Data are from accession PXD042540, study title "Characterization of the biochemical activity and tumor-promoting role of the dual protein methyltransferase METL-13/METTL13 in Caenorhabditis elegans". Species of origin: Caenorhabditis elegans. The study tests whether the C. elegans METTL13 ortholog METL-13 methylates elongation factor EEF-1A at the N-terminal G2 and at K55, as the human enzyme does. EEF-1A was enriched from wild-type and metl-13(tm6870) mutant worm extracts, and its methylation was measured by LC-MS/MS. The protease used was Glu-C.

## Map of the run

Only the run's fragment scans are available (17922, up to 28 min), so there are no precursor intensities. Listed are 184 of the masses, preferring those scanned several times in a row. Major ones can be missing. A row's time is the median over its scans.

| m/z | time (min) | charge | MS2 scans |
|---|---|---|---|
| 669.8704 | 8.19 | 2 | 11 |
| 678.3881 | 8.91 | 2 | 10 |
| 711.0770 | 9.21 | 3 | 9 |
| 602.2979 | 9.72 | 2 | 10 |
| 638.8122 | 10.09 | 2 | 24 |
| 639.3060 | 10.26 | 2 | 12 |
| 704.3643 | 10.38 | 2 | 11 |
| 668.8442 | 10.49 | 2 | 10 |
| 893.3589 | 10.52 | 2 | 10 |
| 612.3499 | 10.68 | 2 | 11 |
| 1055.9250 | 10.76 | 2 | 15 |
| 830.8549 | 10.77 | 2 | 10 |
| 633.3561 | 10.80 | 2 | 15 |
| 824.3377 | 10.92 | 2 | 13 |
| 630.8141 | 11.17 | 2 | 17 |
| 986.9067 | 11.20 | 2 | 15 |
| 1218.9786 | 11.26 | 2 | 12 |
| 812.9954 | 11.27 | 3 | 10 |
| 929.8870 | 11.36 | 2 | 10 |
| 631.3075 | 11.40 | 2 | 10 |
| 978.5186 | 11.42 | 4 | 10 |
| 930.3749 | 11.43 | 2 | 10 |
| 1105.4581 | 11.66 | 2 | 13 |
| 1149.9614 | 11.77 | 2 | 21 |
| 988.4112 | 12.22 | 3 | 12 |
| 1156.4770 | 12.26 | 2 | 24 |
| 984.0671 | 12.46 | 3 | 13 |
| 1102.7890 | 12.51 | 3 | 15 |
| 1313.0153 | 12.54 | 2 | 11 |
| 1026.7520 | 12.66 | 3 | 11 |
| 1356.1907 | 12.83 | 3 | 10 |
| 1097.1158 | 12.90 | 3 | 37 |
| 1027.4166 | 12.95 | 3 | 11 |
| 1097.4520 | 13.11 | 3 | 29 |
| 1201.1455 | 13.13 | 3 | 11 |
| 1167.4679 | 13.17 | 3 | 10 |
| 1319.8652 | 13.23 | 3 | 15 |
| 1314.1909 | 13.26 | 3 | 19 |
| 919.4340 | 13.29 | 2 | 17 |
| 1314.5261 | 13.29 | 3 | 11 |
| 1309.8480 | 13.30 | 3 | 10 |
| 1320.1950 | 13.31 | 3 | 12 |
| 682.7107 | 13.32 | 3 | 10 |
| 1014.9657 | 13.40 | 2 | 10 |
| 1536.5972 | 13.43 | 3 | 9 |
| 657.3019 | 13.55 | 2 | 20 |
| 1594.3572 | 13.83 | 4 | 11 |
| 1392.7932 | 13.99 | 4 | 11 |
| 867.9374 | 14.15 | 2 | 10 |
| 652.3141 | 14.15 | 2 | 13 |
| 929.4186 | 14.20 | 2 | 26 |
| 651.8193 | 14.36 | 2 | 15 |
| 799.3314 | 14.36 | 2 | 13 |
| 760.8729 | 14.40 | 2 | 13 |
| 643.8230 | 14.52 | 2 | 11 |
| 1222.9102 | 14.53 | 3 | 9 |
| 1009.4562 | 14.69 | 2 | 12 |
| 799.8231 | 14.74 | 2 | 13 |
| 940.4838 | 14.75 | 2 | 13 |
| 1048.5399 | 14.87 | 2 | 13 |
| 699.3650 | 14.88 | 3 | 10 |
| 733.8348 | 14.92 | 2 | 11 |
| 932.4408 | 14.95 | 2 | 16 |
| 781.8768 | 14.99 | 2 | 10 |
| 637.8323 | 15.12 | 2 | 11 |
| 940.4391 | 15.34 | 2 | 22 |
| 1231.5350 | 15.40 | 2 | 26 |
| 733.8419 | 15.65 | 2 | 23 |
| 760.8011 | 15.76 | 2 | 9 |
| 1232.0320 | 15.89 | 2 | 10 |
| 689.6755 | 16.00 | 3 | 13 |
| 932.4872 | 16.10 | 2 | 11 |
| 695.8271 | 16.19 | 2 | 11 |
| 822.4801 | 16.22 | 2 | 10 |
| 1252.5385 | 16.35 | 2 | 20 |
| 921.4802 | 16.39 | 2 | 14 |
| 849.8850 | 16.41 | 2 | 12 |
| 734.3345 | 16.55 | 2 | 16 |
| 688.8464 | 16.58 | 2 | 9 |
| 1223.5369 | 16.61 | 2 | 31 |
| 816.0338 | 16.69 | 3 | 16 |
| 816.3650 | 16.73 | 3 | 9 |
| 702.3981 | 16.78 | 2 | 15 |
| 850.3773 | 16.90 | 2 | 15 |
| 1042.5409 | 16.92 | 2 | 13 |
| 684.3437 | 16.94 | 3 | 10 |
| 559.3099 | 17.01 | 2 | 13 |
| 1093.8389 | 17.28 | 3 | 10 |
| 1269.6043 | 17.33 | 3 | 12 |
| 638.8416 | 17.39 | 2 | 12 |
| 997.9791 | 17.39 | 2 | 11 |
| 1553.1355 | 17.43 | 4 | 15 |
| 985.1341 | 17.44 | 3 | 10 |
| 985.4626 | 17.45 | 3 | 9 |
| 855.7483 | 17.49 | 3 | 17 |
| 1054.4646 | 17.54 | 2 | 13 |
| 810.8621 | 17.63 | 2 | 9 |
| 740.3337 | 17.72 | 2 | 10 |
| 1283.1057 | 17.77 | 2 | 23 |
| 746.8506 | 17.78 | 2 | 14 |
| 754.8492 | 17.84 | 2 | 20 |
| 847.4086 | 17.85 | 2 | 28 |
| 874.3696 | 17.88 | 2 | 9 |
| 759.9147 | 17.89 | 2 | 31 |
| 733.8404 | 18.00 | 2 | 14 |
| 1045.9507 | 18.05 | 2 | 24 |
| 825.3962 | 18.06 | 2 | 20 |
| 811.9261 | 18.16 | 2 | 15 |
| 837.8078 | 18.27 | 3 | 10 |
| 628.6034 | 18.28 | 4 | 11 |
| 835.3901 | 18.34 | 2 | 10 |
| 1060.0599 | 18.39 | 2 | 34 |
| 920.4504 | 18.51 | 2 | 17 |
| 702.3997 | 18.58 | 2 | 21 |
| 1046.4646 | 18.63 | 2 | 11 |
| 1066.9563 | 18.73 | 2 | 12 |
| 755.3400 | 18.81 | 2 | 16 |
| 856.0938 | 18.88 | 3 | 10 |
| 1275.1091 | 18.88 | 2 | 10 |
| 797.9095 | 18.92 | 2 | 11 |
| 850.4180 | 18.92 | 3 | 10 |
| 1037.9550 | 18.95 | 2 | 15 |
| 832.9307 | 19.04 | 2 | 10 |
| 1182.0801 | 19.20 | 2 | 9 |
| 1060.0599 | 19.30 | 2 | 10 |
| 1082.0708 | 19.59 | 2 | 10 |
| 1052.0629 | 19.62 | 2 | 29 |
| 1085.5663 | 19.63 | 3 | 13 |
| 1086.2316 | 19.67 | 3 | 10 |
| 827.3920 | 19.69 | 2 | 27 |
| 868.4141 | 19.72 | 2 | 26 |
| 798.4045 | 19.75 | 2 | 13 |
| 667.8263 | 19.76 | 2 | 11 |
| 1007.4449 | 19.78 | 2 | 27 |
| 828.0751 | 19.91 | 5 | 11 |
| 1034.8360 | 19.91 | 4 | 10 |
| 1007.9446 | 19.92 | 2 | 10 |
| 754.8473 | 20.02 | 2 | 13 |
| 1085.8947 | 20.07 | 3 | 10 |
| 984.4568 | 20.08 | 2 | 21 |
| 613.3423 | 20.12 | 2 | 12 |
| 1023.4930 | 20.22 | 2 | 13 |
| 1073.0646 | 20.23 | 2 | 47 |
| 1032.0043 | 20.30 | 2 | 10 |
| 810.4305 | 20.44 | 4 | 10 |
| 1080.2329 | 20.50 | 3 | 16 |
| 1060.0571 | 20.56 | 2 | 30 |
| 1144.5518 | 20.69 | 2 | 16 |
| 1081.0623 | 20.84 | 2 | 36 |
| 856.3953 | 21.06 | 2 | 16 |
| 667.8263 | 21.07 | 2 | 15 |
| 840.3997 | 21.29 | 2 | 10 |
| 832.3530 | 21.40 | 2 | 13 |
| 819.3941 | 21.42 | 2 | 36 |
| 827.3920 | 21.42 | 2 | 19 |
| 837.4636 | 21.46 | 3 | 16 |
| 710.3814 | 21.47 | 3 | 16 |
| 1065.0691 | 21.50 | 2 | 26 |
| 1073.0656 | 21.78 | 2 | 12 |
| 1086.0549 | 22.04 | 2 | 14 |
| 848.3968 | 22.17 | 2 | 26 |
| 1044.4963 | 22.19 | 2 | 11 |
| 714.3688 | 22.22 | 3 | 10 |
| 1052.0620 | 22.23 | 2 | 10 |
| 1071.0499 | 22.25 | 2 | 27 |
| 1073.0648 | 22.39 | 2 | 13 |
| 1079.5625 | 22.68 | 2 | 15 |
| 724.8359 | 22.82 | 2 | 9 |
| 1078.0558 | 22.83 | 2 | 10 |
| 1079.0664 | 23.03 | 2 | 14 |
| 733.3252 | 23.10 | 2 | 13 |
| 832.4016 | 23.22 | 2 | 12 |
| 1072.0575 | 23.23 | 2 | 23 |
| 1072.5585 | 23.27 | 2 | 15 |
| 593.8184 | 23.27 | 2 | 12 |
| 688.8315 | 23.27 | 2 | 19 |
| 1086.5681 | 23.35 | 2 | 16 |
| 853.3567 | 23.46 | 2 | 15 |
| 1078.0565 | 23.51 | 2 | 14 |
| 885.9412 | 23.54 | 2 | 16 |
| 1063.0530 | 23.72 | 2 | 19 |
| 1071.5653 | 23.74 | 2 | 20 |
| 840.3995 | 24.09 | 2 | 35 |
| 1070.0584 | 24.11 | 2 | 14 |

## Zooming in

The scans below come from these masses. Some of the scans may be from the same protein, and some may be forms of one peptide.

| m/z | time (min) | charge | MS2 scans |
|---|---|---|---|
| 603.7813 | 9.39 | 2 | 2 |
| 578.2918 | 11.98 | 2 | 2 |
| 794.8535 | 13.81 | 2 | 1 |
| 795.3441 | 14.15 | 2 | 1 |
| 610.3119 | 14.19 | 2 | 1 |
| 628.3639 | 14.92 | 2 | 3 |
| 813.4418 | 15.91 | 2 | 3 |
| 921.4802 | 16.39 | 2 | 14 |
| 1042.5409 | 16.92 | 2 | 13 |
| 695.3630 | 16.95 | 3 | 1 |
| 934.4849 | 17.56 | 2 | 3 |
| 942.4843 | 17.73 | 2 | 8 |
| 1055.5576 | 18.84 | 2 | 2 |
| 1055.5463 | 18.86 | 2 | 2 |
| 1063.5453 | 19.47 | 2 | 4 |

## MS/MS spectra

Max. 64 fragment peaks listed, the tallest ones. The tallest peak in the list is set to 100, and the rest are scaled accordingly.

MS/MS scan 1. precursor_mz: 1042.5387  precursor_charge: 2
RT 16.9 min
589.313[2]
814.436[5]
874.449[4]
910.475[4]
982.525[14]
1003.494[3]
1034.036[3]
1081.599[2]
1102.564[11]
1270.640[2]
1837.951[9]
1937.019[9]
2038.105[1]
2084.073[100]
Putative peptide: IETDKTSVEVPAPQAGTIVE
Probability correct: 0.90
Fragment ions:
589.313,y6
814.436,y8
874.449,b8
910.475,b18-H2O²⁺
982.525,y10
1003.494,b9
1034.036,precursor-NH3²⁺
1081.599,y11
1102.564,b10
1270.640,b12
1837.951,b18
1937.019,b19
2084.073,precursor

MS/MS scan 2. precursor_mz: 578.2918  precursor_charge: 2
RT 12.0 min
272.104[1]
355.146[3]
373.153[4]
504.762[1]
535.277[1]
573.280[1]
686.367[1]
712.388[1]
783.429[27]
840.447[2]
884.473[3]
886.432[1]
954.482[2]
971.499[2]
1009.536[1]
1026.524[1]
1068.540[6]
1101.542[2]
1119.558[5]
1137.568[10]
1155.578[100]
Putative peptide: SPSTPLEKPAE
Probability correct: 0.99
Fragment ions:
504.762,b10²⁺
573.280,y5
686.367,y6
783.429,y7
840.447,b8
884.473,y8
954.482,y9-NH3
971.499,y9
1068.540,y10
1155.578,precursor

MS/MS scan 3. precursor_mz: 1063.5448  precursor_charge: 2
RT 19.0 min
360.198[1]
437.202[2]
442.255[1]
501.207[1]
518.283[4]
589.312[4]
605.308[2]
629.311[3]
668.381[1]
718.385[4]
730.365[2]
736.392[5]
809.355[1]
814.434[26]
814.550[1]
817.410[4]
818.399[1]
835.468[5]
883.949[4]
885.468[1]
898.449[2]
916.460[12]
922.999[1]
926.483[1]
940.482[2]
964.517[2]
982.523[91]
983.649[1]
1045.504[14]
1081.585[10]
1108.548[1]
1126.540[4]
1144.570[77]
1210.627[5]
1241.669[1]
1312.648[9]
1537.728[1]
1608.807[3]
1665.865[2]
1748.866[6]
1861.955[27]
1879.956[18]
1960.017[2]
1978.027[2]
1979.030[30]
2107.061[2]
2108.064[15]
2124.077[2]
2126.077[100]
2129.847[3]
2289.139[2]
Against scan 1, the neutral mass is about 42.01 Da heavier. The peaks in common include that scan's y6, y8, y10 and y11. Shifted by that mass: that scan's b8 to 916.460, b9 to 1045.504, b10 to 1144.570, b12 to 1312.648, b18 to 1879.956.
Putative peptide: [+42.0106]-IETDKTSVEVPAPQAGTIVE
Probability correct: 0.60
Fragment ions:
518.283,y5
589.312,y6
629.311,b5
730.365,b6
814.434,y8
883.949,b17²⁺
885.468,y9
898.449,b8-H2O
916.460,b8
940.482,b18²⁺
964.517,y10-H2O
982.523,y10
1045.504,b9
1081.585,y11
1144.570,b10
1210.627,y12
1312.648,b12
1608.807,b15
1748.866,b17-H2O
1861.955,b18-H2O
1879.956,b18
1979.030,b19
2126.077,precursor

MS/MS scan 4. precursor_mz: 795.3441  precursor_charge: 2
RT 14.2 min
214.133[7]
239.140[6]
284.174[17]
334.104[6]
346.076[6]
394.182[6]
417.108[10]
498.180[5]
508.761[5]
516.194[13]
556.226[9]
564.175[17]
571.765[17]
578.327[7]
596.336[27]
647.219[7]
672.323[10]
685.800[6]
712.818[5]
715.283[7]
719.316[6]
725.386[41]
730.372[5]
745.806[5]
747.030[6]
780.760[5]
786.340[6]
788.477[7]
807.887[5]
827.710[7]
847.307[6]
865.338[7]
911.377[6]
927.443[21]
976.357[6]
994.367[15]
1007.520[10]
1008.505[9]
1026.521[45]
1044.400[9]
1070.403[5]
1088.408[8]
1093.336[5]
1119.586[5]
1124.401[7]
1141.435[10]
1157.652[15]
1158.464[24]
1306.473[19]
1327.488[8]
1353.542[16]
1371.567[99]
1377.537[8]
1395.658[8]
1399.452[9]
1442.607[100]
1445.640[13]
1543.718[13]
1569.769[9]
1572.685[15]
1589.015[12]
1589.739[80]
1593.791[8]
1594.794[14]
Putative peptide: IVAPSQEN[+0.9840]SVDDDAE
Probability correct: 0.95
Fragment ions:
564.175,y5
578.327,b6-H2O
596.336,b6
725.386,b7
786.340,precursor-H2O²⁺
847.307,y8-H2O
927.443,b9
976.357,y9-H2O
994.367,y9
1008.505,b10-H2O
1026.521,b10
1306.473,y12
1371.567,b13
1377.537,y13
1442.607,b14

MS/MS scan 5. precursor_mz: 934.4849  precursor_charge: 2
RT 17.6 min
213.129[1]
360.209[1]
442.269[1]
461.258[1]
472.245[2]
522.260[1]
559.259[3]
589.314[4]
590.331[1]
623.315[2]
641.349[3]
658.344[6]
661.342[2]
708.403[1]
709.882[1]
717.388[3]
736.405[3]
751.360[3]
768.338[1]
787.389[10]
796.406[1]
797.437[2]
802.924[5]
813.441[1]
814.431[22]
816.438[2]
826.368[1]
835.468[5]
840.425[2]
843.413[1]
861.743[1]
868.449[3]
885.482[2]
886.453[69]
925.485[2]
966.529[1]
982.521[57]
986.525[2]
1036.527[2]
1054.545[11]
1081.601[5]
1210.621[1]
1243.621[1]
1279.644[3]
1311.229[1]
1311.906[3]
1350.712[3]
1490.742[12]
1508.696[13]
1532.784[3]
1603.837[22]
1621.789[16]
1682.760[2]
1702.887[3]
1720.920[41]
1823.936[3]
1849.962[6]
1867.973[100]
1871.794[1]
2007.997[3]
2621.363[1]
Compared with scan 1, the neutral mass is about 216.11 Da lighter. Recurring here: that scan's y6, y8, y10 and y11. Shifted by that mass: scan 1's b8 to 658.344 (b6 here), b9 to 787.389 (b7 here), b10 to 886.453 (b8 here), b12 to 1054.545 (b10 here), b19 to 1720.920 (b17 here).
Putative peptide: [+26.0157]-TDKTSVEVPAPQAGTIVE
Probability correct: 0.70
Fragment ions:
360.209,y3
461.258,y4
472.245,b4
589.314,y6
658.344,b6
717.388,y7
787.389,b7
796.406,y8-H2O
802.924,b16-NH3²⁺
813.441,y16²⁺
814.431,y8
868.449,b8-H2O
885.482,y9
886.453,b8
925.485,precursor-H2O²⁺
982.521,y10
1036.527,b10-H2O
1054.545,b10
1081.601,y11
1210.621,y12
1279.644,b12
1350.712,b13
1490.742,b15-H2O
1603.837,b16-H2O
1702.887,b17-H2O
1720.920,b17
1867.973,precursor

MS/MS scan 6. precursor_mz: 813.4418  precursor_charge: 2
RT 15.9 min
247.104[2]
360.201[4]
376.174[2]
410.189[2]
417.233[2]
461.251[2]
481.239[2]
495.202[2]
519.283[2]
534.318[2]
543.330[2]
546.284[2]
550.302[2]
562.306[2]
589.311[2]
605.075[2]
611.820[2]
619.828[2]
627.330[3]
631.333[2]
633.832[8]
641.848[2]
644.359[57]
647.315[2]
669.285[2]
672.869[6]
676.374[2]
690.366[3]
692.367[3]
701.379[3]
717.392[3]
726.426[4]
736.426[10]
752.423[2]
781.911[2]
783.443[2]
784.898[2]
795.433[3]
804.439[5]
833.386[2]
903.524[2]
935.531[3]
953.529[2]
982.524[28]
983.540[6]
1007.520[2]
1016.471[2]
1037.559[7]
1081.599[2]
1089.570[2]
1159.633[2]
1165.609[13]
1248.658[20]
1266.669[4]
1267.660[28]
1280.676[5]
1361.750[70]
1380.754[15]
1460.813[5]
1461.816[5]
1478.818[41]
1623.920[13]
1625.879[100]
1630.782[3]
Compared with scan 1, this peptide measures about 458.19 Da lighter. Shared peaks include scan 1's y6, y10 and y11. Moved by the same mass: that scan's b10 to 644.359 (b6 here), b19 to 1478.818 (b15 here).
Putative peptide: KTSVEVPAPQAGTIVE
Probability correct: 0.90
Fragment ions:
519.283,b10²⁺
546.284,b11-NH3²⁺
589.311,y6
627.330,b6-NH3
633.832,b13²⁺
644.359,b6
717.392,y7
795.433,b8-NH3
804.439,precursor-H2O²⁺
982.524,y10
1037.559,b10
1081.599,y11
1165.609,b12
1248.658,b13-H2O
1266.669,b13
1361.750,b14-H2O
1460.813,b15-H2O
1461.816,b15-NH3
1478.818,b15
1625.879,precursor

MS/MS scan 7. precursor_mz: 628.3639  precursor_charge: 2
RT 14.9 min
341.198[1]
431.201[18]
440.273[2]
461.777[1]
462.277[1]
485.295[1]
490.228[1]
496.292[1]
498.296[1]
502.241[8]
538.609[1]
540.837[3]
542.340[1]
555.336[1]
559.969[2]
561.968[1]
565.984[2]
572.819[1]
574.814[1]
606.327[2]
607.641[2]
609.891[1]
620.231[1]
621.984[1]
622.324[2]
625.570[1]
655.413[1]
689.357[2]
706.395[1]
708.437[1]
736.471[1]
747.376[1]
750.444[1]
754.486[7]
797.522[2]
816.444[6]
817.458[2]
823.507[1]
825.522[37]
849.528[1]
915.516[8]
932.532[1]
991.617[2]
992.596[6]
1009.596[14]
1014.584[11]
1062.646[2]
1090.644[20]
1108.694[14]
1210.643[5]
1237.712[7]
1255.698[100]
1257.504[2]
Putative peptide: LQVVKSVAPSVE
Probability correct: 0.99
Fragment ions:
496.292,b10-H2O²⁺
502.241,y5
655.413,b6
736.471,b7-H2O
754.486,b7
797.522,a8
816.444,y8
825.522,b8
915.516,y9
992.596,b10-NH3
1009.596,b10
1014.584,y10
1090.644,b11-H2O
1108.694,b11

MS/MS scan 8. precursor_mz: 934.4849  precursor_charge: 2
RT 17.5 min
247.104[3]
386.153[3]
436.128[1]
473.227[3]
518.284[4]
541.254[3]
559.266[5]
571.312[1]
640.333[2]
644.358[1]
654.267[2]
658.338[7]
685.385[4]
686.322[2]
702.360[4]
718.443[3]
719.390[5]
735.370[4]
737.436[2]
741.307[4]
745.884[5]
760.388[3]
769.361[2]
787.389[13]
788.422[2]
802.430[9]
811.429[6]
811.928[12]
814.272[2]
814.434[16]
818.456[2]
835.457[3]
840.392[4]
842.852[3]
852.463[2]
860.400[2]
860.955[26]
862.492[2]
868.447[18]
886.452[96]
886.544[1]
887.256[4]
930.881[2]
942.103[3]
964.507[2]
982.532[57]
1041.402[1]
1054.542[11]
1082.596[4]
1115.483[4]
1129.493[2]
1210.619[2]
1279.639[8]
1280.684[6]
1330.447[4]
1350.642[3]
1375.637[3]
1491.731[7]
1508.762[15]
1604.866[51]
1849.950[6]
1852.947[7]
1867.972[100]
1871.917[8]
Compared with scan 1, the neutral mass is about 216.11 Da lighter. Recurring here: that scan's y8 and y10. Shifted by that mass: that scan's b8 to 658.338 (b6 here), b9 to 787.389 (b7 here), b10 to 886.452 (b8 here), b12 to 1054.542 (b10 here).
Putative peptide: [+26.0157]-TDKTSVEVPAPQAGTIVE
Probability correct: 0.80
Fragment ions:
518.284,y5
541.254,b5-H2O
559.266,b5
571.312,y6-H2O
640.333,b12²⁺
658.338,b6
745.884,b15-H2O²⁺
769.361,b7-H2O
787.389,b7
802.430,b16-H2O²⁺
811.429,b16²⁺
811.928,b16²⁺ 13C
814.434,y8
852.463,b17-NH3²⁺
860.955,b17²⁺
868.447,b8-H2O
886.452,b8
964.507,y10-H2O
982.532,y10
1054.542,b10
1210.619,y12
1279.639,b12
1491.731,b15-NH3
1508.762,b15
1867.972,precursor

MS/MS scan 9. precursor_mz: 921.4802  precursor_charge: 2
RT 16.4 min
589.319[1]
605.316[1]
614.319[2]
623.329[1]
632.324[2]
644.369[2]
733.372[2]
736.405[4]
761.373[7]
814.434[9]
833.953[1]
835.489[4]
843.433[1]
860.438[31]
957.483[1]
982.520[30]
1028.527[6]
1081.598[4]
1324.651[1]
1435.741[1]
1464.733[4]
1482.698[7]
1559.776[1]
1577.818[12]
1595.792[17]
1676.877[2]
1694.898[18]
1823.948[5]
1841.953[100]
Against scan 6, this peptide measures about 216.08 Da heavier. Shared peaks include that scan's y6, y10 and y11. Moved by the same mass: that scan's b6 to 860.438 (b8 here), b15 to 1694.898 (b17 here).
Putative peptide: TDKTSVEVPAPQAGTIVE
Probability correct: 0.90
Fragment ions:
589.319,y6
614.319,b6-H2O
632.324,b6
733.372,b15-NH3²⁺
761.373,b7
814.434,y8
860.438,b8
957.483,b9
982.520,y10
1028.527,b10
1081.598,y11
1464.733,b15-H2O
1577.818,b16-H2O
1676.877,b17-H2O
1694.898,b17
1841.953,precursor

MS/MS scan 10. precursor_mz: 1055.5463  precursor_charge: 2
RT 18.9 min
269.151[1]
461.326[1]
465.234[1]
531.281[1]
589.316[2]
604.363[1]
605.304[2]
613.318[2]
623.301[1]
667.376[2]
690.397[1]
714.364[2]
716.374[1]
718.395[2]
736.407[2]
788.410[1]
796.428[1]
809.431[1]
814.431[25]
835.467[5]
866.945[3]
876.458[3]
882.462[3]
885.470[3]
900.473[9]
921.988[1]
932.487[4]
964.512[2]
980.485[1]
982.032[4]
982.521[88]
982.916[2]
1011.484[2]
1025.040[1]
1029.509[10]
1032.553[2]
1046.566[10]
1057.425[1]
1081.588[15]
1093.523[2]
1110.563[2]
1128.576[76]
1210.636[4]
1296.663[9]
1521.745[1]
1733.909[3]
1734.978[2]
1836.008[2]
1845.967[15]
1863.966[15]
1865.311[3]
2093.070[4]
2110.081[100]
Compared with scan 1, the neutral mass is about 26.02 Da heavier. The peaks in common include scan 1's y6, y8, y10 and y11. Shifted by that mass: scan 1's b8 to 900.473, b9 to 1029.509, b10 to 1128.576, b12 to 1296.663, b18 to 1863.966.
Putative peptide: [+26.0157]-IETDKTSVEVPAPQAGTIVE
Probability correct: 0.85
Fragment ions:
269.151,b2
589.316,y6
613.318,b5
714.364,b6
788.410,b15-NH3²⁺
796.428,y8-H2O
814.431,y8
866.945,b17-H2O²⁺
882.462,b8-H2O
885.470,y9
900.473,b8
932.487,b18²⁺
964.512,y10-H2O
982.032,b19²⁺
982.521,y10
1011.484,b9-H2O
1029.509,b9
1081.588,y11
1110.563,b10-H2O
1128.576,b10
1210.636,y12
1296.663,b12
1845.967,b18-H2O
1863.966,b18
2110.081,precursor

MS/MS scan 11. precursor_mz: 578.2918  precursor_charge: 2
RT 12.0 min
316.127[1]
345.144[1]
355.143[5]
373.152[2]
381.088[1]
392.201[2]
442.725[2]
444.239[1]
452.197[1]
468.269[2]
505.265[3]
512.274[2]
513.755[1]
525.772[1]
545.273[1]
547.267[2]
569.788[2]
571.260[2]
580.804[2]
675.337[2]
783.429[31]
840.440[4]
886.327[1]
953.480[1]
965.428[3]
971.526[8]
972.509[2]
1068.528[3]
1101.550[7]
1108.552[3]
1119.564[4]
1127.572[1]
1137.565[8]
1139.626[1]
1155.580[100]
Putative peptide: SPSTPLEKPAE
Probability correct: 0.40
Fragment ions:
444.239,y4
525.772,y10-H2O²⁺
569.788,precursor-NH3²⁺
783.429,y7
840.440,b8
953.480,y9-H2O

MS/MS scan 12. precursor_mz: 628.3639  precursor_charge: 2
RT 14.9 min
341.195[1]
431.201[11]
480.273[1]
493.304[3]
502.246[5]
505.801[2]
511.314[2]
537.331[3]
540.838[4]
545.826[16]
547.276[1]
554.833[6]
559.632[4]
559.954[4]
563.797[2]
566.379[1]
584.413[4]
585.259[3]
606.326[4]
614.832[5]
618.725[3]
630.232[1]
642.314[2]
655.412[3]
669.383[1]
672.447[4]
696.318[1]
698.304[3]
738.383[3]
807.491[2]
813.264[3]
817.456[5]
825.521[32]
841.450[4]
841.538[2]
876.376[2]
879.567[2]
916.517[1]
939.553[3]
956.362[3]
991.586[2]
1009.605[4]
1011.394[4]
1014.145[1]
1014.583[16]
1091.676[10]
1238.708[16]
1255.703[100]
Same precursor as scan 7 and at about the same time. Shared peaks include that scan's b6, b8, b10, y5 and y10.
Putative peptide: LQVVKSVAPSVE
Probability correct: 0.99
Fragment ions:
502.246,y5
545.826,b11-H2O²⁺
554.833,b11²⁺
655.412,b6
825.521,b8
991.586,b10-H2O
1009.605,b10
1014.583,y10

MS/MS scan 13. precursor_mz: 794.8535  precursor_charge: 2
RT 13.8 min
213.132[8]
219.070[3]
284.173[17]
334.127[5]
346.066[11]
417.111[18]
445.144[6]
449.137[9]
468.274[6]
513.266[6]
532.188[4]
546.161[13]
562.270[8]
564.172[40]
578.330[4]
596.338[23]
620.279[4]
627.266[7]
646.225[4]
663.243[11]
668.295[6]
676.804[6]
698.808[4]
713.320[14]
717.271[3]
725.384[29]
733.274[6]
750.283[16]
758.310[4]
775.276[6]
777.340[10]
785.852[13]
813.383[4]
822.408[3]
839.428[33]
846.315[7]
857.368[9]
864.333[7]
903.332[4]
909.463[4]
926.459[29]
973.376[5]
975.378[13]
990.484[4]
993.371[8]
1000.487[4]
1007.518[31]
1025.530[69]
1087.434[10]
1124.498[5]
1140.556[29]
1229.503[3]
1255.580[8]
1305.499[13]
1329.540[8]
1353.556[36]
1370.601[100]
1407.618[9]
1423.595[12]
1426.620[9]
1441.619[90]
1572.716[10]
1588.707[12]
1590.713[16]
Compared with scan 4, this peptide measures about 0.98 Da lighter. Recurring here: that scan's b6, b7 and y5. Shifted by that mass: that scan's b9 to 926.459, b10 to 1025.530, b13 to 1370.601, b14 to 1441.619, y9 to 993.371.
Putative peptide: IVAPSQENSVDDDAE
Probability correct: 0.99
Fragment ions:
334.127,y3
468.274,b5
546.161,y5-H2O
564.172,y5
578.330,b6-H2O
596.338,b6
663.243,y6
725.384,b7
750.283,y7
785.852,precursor-H2O²⁺
822.408,b8-NH3
839.428,b8
846.315,y8-H2O
864.333,y8
926.459,b9
993.371,y9
1007.518,b10-H2O
1025.530,b10
1140.556,b11
1255.580,b12
1305.499,y12
1353.556,b13-NH3
1370.601,b13
1441.619,b14
1588.707,precursor

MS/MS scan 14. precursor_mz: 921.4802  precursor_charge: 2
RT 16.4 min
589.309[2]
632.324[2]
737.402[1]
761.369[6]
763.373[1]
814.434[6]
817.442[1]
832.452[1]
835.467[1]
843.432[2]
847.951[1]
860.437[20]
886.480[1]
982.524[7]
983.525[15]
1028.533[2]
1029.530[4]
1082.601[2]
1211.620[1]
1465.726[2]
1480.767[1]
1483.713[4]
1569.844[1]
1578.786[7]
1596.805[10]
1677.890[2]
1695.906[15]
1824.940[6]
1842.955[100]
Same precursor as scan 9 and at about the same time. The peaks in common include scan 9's b6, b7, b8, b10, y8 and y10.
Putative peptide: TDKTSVEVPAPQAGTIVE
Probability correct: 0.90
Fragment ions:
632.324,b6
761.369,b7
814.434,y8
847.951,b17²⁺
860.437,b8
982.524,y10
1028.533,b10
1465.726,b15-NH3
1480.767,y15-NH3
1578.786,b16-NH3
1677.890,b17-NH3

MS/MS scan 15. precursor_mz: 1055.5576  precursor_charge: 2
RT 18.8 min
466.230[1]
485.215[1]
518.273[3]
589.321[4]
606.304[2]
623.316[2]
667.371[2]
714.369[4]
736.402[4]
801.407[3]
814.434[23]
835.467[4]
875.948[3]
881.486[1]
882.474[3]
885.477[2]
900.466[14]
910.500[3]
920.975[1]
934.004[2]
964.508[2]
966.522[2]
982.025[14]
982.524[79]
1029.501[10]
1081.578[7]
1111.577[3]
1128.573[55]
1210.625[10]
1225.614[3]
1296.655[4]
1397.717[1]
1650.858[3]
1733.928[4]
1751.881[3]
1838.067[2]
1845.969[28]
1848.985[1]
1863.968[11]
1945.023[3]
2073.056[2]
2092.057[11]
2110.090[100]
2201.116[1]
Same precursor as scan 10 and at about the same time. Recurring here: scan 10's b18, b19²⁺, y6, y8, y9, y10, y11 and y12.
Putative peptide: [+26.0157]-IETDKTSVEVPAPQAGTIVE
Probability correct: 0.80
Fragment ions:
485.215,b4
518.273,y5
589.321,y6
714.369,b6
801.407,b7
814.434,y8
875.948,b17²⁺
882.474,b8-H2O
885.477,y9
900.466,b8
964.508,y10-H2O
982.025,b19²⁺
982.524,y10
1029.501,b9
1081.578,y11
1128.573,b10
1210.625,y12
1225.614,b11
1296.655,b12
1845.969,b18-H2O
1863.968,b18
1945.023,b19-H2O
2110.090,precursor

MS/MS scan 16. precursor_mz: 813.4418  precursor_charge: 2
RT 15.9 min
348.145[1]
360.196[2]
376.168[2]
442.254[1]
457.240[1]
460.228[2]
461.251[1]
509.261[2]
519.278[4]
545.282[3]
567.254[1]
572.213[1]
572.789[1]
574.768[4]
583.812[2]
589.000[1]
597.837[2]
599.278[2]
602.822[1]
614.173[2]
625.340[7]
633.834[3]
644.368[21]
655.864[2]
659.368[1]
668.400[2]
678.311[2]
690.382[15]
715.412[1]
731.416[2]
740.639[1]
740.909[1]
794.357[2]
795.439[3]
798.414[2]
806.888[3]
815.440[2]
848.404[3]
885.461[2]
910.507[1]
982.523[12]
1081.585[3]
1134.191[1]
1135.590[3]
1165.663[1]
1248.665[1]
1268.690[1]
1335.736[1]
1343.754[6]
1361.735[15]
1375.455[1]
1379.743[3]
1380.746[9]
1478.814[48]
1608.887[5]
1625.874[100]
The same precursor as scan 6 and at about the same time. Shared peaks include that scan's b6, b10²⁺, b13²⁺, b15, y10 and y11.
Putative peptide: KTSVEVPAPQAGTIVE
Probability correct: 0.90
Fragment ions:
519.278,b10²⁺
633.834,b13²⁺
644.368,b6
690.382,b14²⁺
885.461,y9
982.523,y10
1081.585,y11
1248.665,b13-H2O
1361.735,b14-H2O
1379.743,b14
1478.814,b15
1625.874,precursor

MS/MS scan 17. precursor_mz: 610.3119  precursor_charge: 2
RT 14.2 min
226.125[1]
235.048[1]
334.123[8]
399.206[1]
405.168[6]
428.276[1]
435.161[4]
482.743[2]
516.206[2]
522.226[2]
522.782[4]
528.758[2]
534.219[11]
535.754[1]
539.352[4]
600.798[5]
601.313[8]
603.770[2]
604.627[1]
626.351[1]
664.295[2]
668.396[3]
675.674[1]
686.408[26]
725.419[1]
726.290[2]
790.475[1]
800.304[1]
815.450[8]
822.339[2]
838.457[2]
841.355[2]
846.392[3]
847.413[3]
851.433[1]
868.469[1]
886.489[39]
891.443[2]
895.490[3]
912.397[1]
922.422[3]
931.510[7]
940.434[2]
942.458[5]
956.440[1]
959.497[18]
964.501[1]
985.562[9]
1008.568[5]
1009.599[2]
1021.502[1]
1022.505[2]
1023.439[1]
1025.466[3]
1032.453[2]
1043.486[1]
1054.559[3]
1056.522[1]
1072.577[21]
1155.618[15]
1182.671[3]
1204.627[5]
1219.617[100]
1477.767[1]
Putative peptide: M[+15.9949]SVAEPKSIIE
Probability correct: 0.99
Fragment ions:
516.206,b5-H2O
534.219,b5
539.352,internal PKSII
601.313,precursor-H2O²⁺
668.396,y6-H2O
686.408,y6
815.450,y7
846.392,b8
868.469,y8-H2O
886.489,y8
895.490,b9-CH4SO
942.458,b9-NH3
959.497,b9
985.562,y9
1008.568,b10-CH4SO
1054.559,b10-H2O
1072.577,b10
1219.617,precursor

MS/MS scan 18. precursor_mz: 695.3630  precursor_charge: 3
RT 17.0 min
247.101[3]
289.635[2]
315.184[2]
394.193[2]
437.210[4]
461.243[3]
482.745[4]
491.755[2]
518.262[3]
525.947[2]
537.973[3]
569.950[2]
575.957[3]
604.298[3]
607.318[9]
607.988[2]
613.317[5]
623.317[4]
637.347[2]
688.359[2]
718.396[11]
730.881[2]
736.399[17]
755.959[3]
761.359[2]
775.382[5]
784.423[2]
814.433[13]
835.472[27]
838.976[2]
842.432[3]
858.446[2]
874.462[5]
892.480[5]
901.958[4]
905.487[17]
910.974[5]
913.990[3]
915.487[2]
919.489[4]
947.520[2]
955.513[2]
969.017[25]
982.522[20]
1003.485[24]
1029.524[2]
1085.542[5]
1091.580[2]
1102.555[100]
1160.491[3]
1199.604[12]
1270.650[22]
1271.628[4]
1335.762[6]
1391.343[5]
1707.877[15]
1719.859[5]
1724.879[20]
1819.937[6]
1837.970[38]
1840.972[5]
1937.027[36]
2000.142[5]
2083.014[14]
The same neutral mass as scan 1, at another charge and at about the same time. Shared peaks include scan 1's b8, b9, b10, b12, b18, b19, y8 and y10.
Putative peptide: IETDKTSVEVPAPQAGTIVE
Probability correct: 0.99
Fragment ions:
688.359,b6
775.382,b7
814.433,y8
874.462,b8
910.974,b18-NH3²⁺
919.489,b18²⁺
969.017,b19²⁺
982.522,y10
1003.485,b9
1085.542,b10-NH3
1102.555,b10
1199.604,b11
1270.650,b12
1707.877,b17-NH3
1724.879,b17
1819.937,b18-H2O
1837.970,b18
1937.027,b19

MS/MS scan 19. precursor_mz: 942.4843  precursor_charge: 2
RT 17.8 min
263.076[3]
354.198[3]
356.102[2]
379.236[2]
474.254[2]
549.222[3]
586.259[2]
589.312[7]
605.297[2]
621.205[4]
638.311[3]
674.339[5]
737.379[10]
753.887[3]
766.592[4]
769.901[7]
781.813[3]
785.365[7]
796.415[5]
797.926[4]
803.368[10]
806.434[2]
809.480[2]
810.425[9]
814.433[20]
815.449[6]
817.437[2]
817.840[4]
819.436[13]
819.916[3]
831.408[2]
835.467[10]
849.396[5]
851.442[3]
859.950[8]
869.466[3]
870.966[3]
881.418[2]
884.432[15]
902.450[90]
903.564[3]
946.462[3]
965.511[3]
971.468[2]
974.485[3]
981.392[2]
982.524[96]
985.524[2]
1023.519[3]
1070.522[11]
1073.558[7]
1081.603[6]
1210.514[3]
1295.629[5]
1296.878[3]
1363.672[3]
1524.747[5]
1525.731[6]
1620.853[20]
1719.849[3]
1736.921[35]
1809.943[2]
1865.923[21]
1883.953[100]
Compared with scan 9, the neutral mass is about 42.01 Da heavier. Recurring here: scan 9's y6, y8, y10 and y11. Shifted by that mass: scan 9's b6 to 674.339, b7 to 803.368, b8 to 902.450, b10 to 1070.522, b17 to 1736.921.
Putative peptide: [+42.0106]-TDKTSVEVPAPQAGTIVE
Probability correct: 0.80
Fragment ions:
589.312,y6
674.339,b6
753.887,b15-H2O²⁺
785.365,b7-H2O
796.415,y8-H2O
803.368,b7
810.425,b16-H2O²⁺
814.433,y8
819.436,b16²⁺
859.950,b17-H2O²⁺
870.966,y17²⁺
884.432,b8-H2O
902.450,b8
965.511,y10-NH3
982.524,y10
1070.522,b10
1081.603,y11
1295.629,b12
1524.747,b15
1719.849,b17-NH3
1736.921,b17

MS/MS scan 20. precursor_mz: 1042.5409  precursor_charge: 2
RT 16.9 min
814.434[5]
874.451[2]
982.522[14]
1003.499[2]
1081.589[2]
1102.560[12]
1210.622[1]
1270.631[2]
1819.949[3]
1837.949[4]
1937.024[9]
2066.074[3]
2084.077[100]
The same neutral mass as scan 18, at another charge and at about the same time. The peaks in common include that scan's b8, b9, b10, b18, b19, y8 and y10.
Putative peptide: IETDKTSVEVPAPQAGTIVE
Probability correct: 0.90
Fragment ions:
814.434,y8
874.451,b8
982.522,y10
1003.499,b9
1081.589,y11
1102.560,b10
1210.622,y12
1819.949,b18-H2O
1837.949,b18
1937.024,b19
2084.077,precursor

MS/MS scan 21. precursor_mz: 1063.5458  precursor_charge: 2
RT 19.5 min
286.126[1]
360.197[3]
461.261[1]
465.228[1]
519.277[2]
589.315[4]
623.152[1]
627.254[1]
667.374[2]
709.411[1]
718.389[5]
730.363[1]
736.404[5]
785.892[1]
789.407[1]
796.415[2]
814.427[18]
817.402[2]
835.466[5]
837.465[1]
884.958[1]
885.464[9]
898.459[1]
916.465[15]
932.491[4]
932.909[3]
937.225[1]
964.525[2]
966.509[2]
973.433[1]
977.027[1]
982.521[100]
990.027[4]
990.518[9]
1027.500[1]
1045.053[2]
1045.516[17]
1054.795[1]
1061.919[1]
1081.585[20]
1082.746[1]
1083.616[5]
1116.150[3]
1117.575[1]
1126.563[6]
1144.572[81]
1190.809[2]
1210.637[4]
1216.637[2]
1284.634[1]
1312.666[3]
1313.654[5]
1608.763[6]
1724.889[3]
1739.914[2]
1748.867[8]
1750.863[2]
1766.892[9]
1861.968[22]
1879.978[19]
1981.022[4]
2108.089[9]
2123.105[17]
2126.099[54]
Against scan 20, the neutral mass is about 42.01 Da heavier. Recurring here: scan 20's y8, y10, y11 and y12. Shifted by that mass: scan 20's b8 to 916.465, b9 to 1045.516, b10 to 1144.572, b18 to 1879.978.
Putative peptide: [+42.0106]-IETDKTSVEVPAPQAGTIVE
Probability correct: 0.85
Fragment ions:
461.261,y4
589.315,y6
730.363,b6
796.415,y8-H2O
814.427,y8
817.402,b7
885.464,y9
898.459,b8-H2O
916.465,b8
964.525,y10-H2O
982.521,y10
990.027,b19²⁺
1027.500,b9-H2O
1045.516,b9
1081.585,y11
1126.563,b10-H2O
1144.572,b10
1210.637,y12
1312.666,b12
1748.867,b17-H2O
1766.892,b17
1861.968,b18-H2O
1879.978,b18
2126.099,precursor

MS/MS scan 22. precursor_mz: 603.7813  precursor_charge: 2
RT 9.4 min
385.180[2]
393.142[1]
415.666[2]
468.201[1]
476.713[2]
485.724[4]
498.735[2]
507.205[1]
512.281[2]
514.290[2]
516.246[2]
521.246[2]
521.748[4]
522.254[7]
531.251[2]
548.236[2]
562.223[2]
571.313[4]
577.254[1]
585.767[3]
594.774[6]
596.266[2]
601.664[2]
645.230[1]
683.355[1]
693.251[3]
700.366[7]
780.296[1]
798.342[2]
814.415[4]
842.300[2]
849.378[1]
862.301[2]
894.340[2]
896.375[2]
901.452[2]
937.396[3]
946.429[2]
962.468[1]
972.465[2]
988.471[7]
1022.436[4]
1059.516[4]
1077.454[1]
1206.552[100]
Putative peptide: LAKNSGENSSAE
Probability correct: 0.99
Fragment ions:
485.724,b10-H2O²⁺
507.205,y5
514.290,b5
521.246,b11-H2O²⁺
521.748,b11-NH3²⁺
571.313,b6
594.774,precursor-H2O²⁺
700.366,b7
780.296,y8
814.415,b8
894.340,y9
901.452,b9
988.471,b10
1022.436,y10
1059.516,b11

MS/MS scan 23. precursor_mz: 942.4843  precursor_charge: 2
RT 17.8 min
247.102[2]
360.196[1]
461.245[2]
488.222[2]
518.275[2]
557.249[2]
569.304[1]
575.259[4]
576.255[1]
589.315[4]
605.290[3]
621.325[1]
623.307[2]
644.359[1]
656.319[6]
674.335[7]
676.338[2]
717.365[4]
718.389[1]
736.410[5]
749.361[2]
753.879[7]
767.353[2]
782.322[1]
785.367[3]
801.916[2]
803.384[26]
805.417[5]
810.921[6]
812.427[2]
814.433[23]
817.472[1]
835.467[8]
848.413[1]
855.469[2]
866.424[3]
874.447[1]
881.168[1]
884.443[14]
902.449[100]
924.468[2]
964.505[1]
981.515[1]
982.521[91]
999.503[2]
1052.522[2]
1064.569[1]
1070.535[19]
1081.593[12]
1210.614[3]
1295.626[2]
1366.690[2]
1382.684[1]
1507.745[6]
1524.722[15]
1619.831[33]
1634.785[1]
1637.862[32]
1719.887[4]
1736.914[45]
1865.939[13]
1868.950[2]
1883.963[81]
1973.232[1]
Relative to scan 9, the neutral mass is about 42.01 Da heavier. Recurring here: scan 9's y6, y8, y10 and y11. Shifted by that mass: that scan's b6 to 674.335, b7 to 803.384, b8 to 902.449, b9 to 999.503, b10 to 1070.535.
Putative peptide: [+42.0106]-TDKTSVEVPAPQAGTIVE
Probability correct: 0.80
Fragment ions:
518.275,y5
557.249,b5-H2O
575.259,b5
589.315,y6
656.319,b6-H2O
674.335,b6
717.365,y7
753.879,b15-H2O²⁺
785.367,b7-H2O
803.384,b7
810.921,b16-NH3²⁺
814.433,y8
874.447,a8
884.443,b8-H2O
902.449,b8
964.505,y10-H2O
982.521,y10
999.503,b9
1052.522,b10-H2O
1064.569,y11-NH3
1070.535,b10
1081.593,y11
1210.614,y12
1295.626,b12
1366.690,b13
1507.745,b15-NH3
1619.831,b16-H2O
1637.862,b16
1719.887,b17-NH3
1736.914,b17
1883.963,precursor

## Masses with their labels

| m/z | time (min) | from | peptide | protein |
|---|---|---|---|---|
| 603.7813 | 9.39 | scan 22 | LAKNSGENSSAE | C03H5.3 |
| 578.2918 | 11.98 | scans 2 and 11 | SPSTPLEKPAE | C03H5.3 |
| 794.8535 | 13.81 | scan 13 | IVAPSQENSVDDDAE | C03H5.3 |
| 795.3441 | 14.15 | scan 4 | IVAPSQEN[+0.9840]SVDDDAE | C03H5.3 |
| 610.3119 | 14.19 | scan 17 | M[+15.9949]SVAEPKSIIE | C03H5.3 |
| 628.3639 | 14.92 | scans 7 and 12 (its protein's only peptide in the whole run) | LQVVKSVAPSVE | Ribosomal L1 domain-containing protein (Q20720) (rests on one peptide) |
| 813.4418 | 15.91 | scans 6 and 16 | KTSVEVPAPQAGTIVE | dlst-1 |
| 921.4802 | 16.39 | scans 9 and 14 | TDKTSVEVPAPQAGTIVE | dlst-1 |
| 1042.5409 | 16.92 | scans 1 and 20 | IETDKTSVEVPAPQAGTIVE | dlst-1 |
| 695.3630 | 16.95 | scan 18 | IETDKTSVEVPAPQAGTIVE | dlst-1 |
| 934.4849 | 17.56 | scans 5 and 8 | [+26.0157]-TDKTSVEVPAPQAGTIVE (uncertain) | dlst-1, if the peptide is right |
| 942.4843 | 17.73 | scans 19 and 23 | [+42.0106]-TDKTSVEVPAPQAGTIVE (uncertain) | dlst-1, if the peptide is right |
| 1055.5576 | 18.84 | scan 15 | [+26.0157]-IETDKTSVEVPAPQAGTIVE (uncertain) | dlst-1, if the peptide is right |
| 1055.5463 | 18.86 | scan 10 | [+26.0157]-IETDKTSVEVPAPQAGTIVE | dlst-1 |
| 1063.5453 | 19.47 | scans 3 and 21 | [+42.0106]-IETDKTSVEVPAPQAGTIVE | dlst-1 |

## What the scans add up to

- Scans 1, 6, 9, 10, 14, 16, 18, 20 and 21: 3 peptides of Dihydrolipoyllysine-residue succinyltransferase component of 2-oxoglutarate dehydrogenase complex, mitochondrial (dlst-1, O45148). These scans cover residues 99-118 of its 463 residues. Scans 3, 5, 8, 15, 19 and 23 may belong here too.
- Scans 2, 4, 13, 17 and 22: 4 peptides of SRF-dependent transcription regulation-associated protein (C03H5.3, O16657). These scans cover residues 14-24, 59-70, 78-92 and 182-192 of its 287 residues. Scan 11 may belong here too.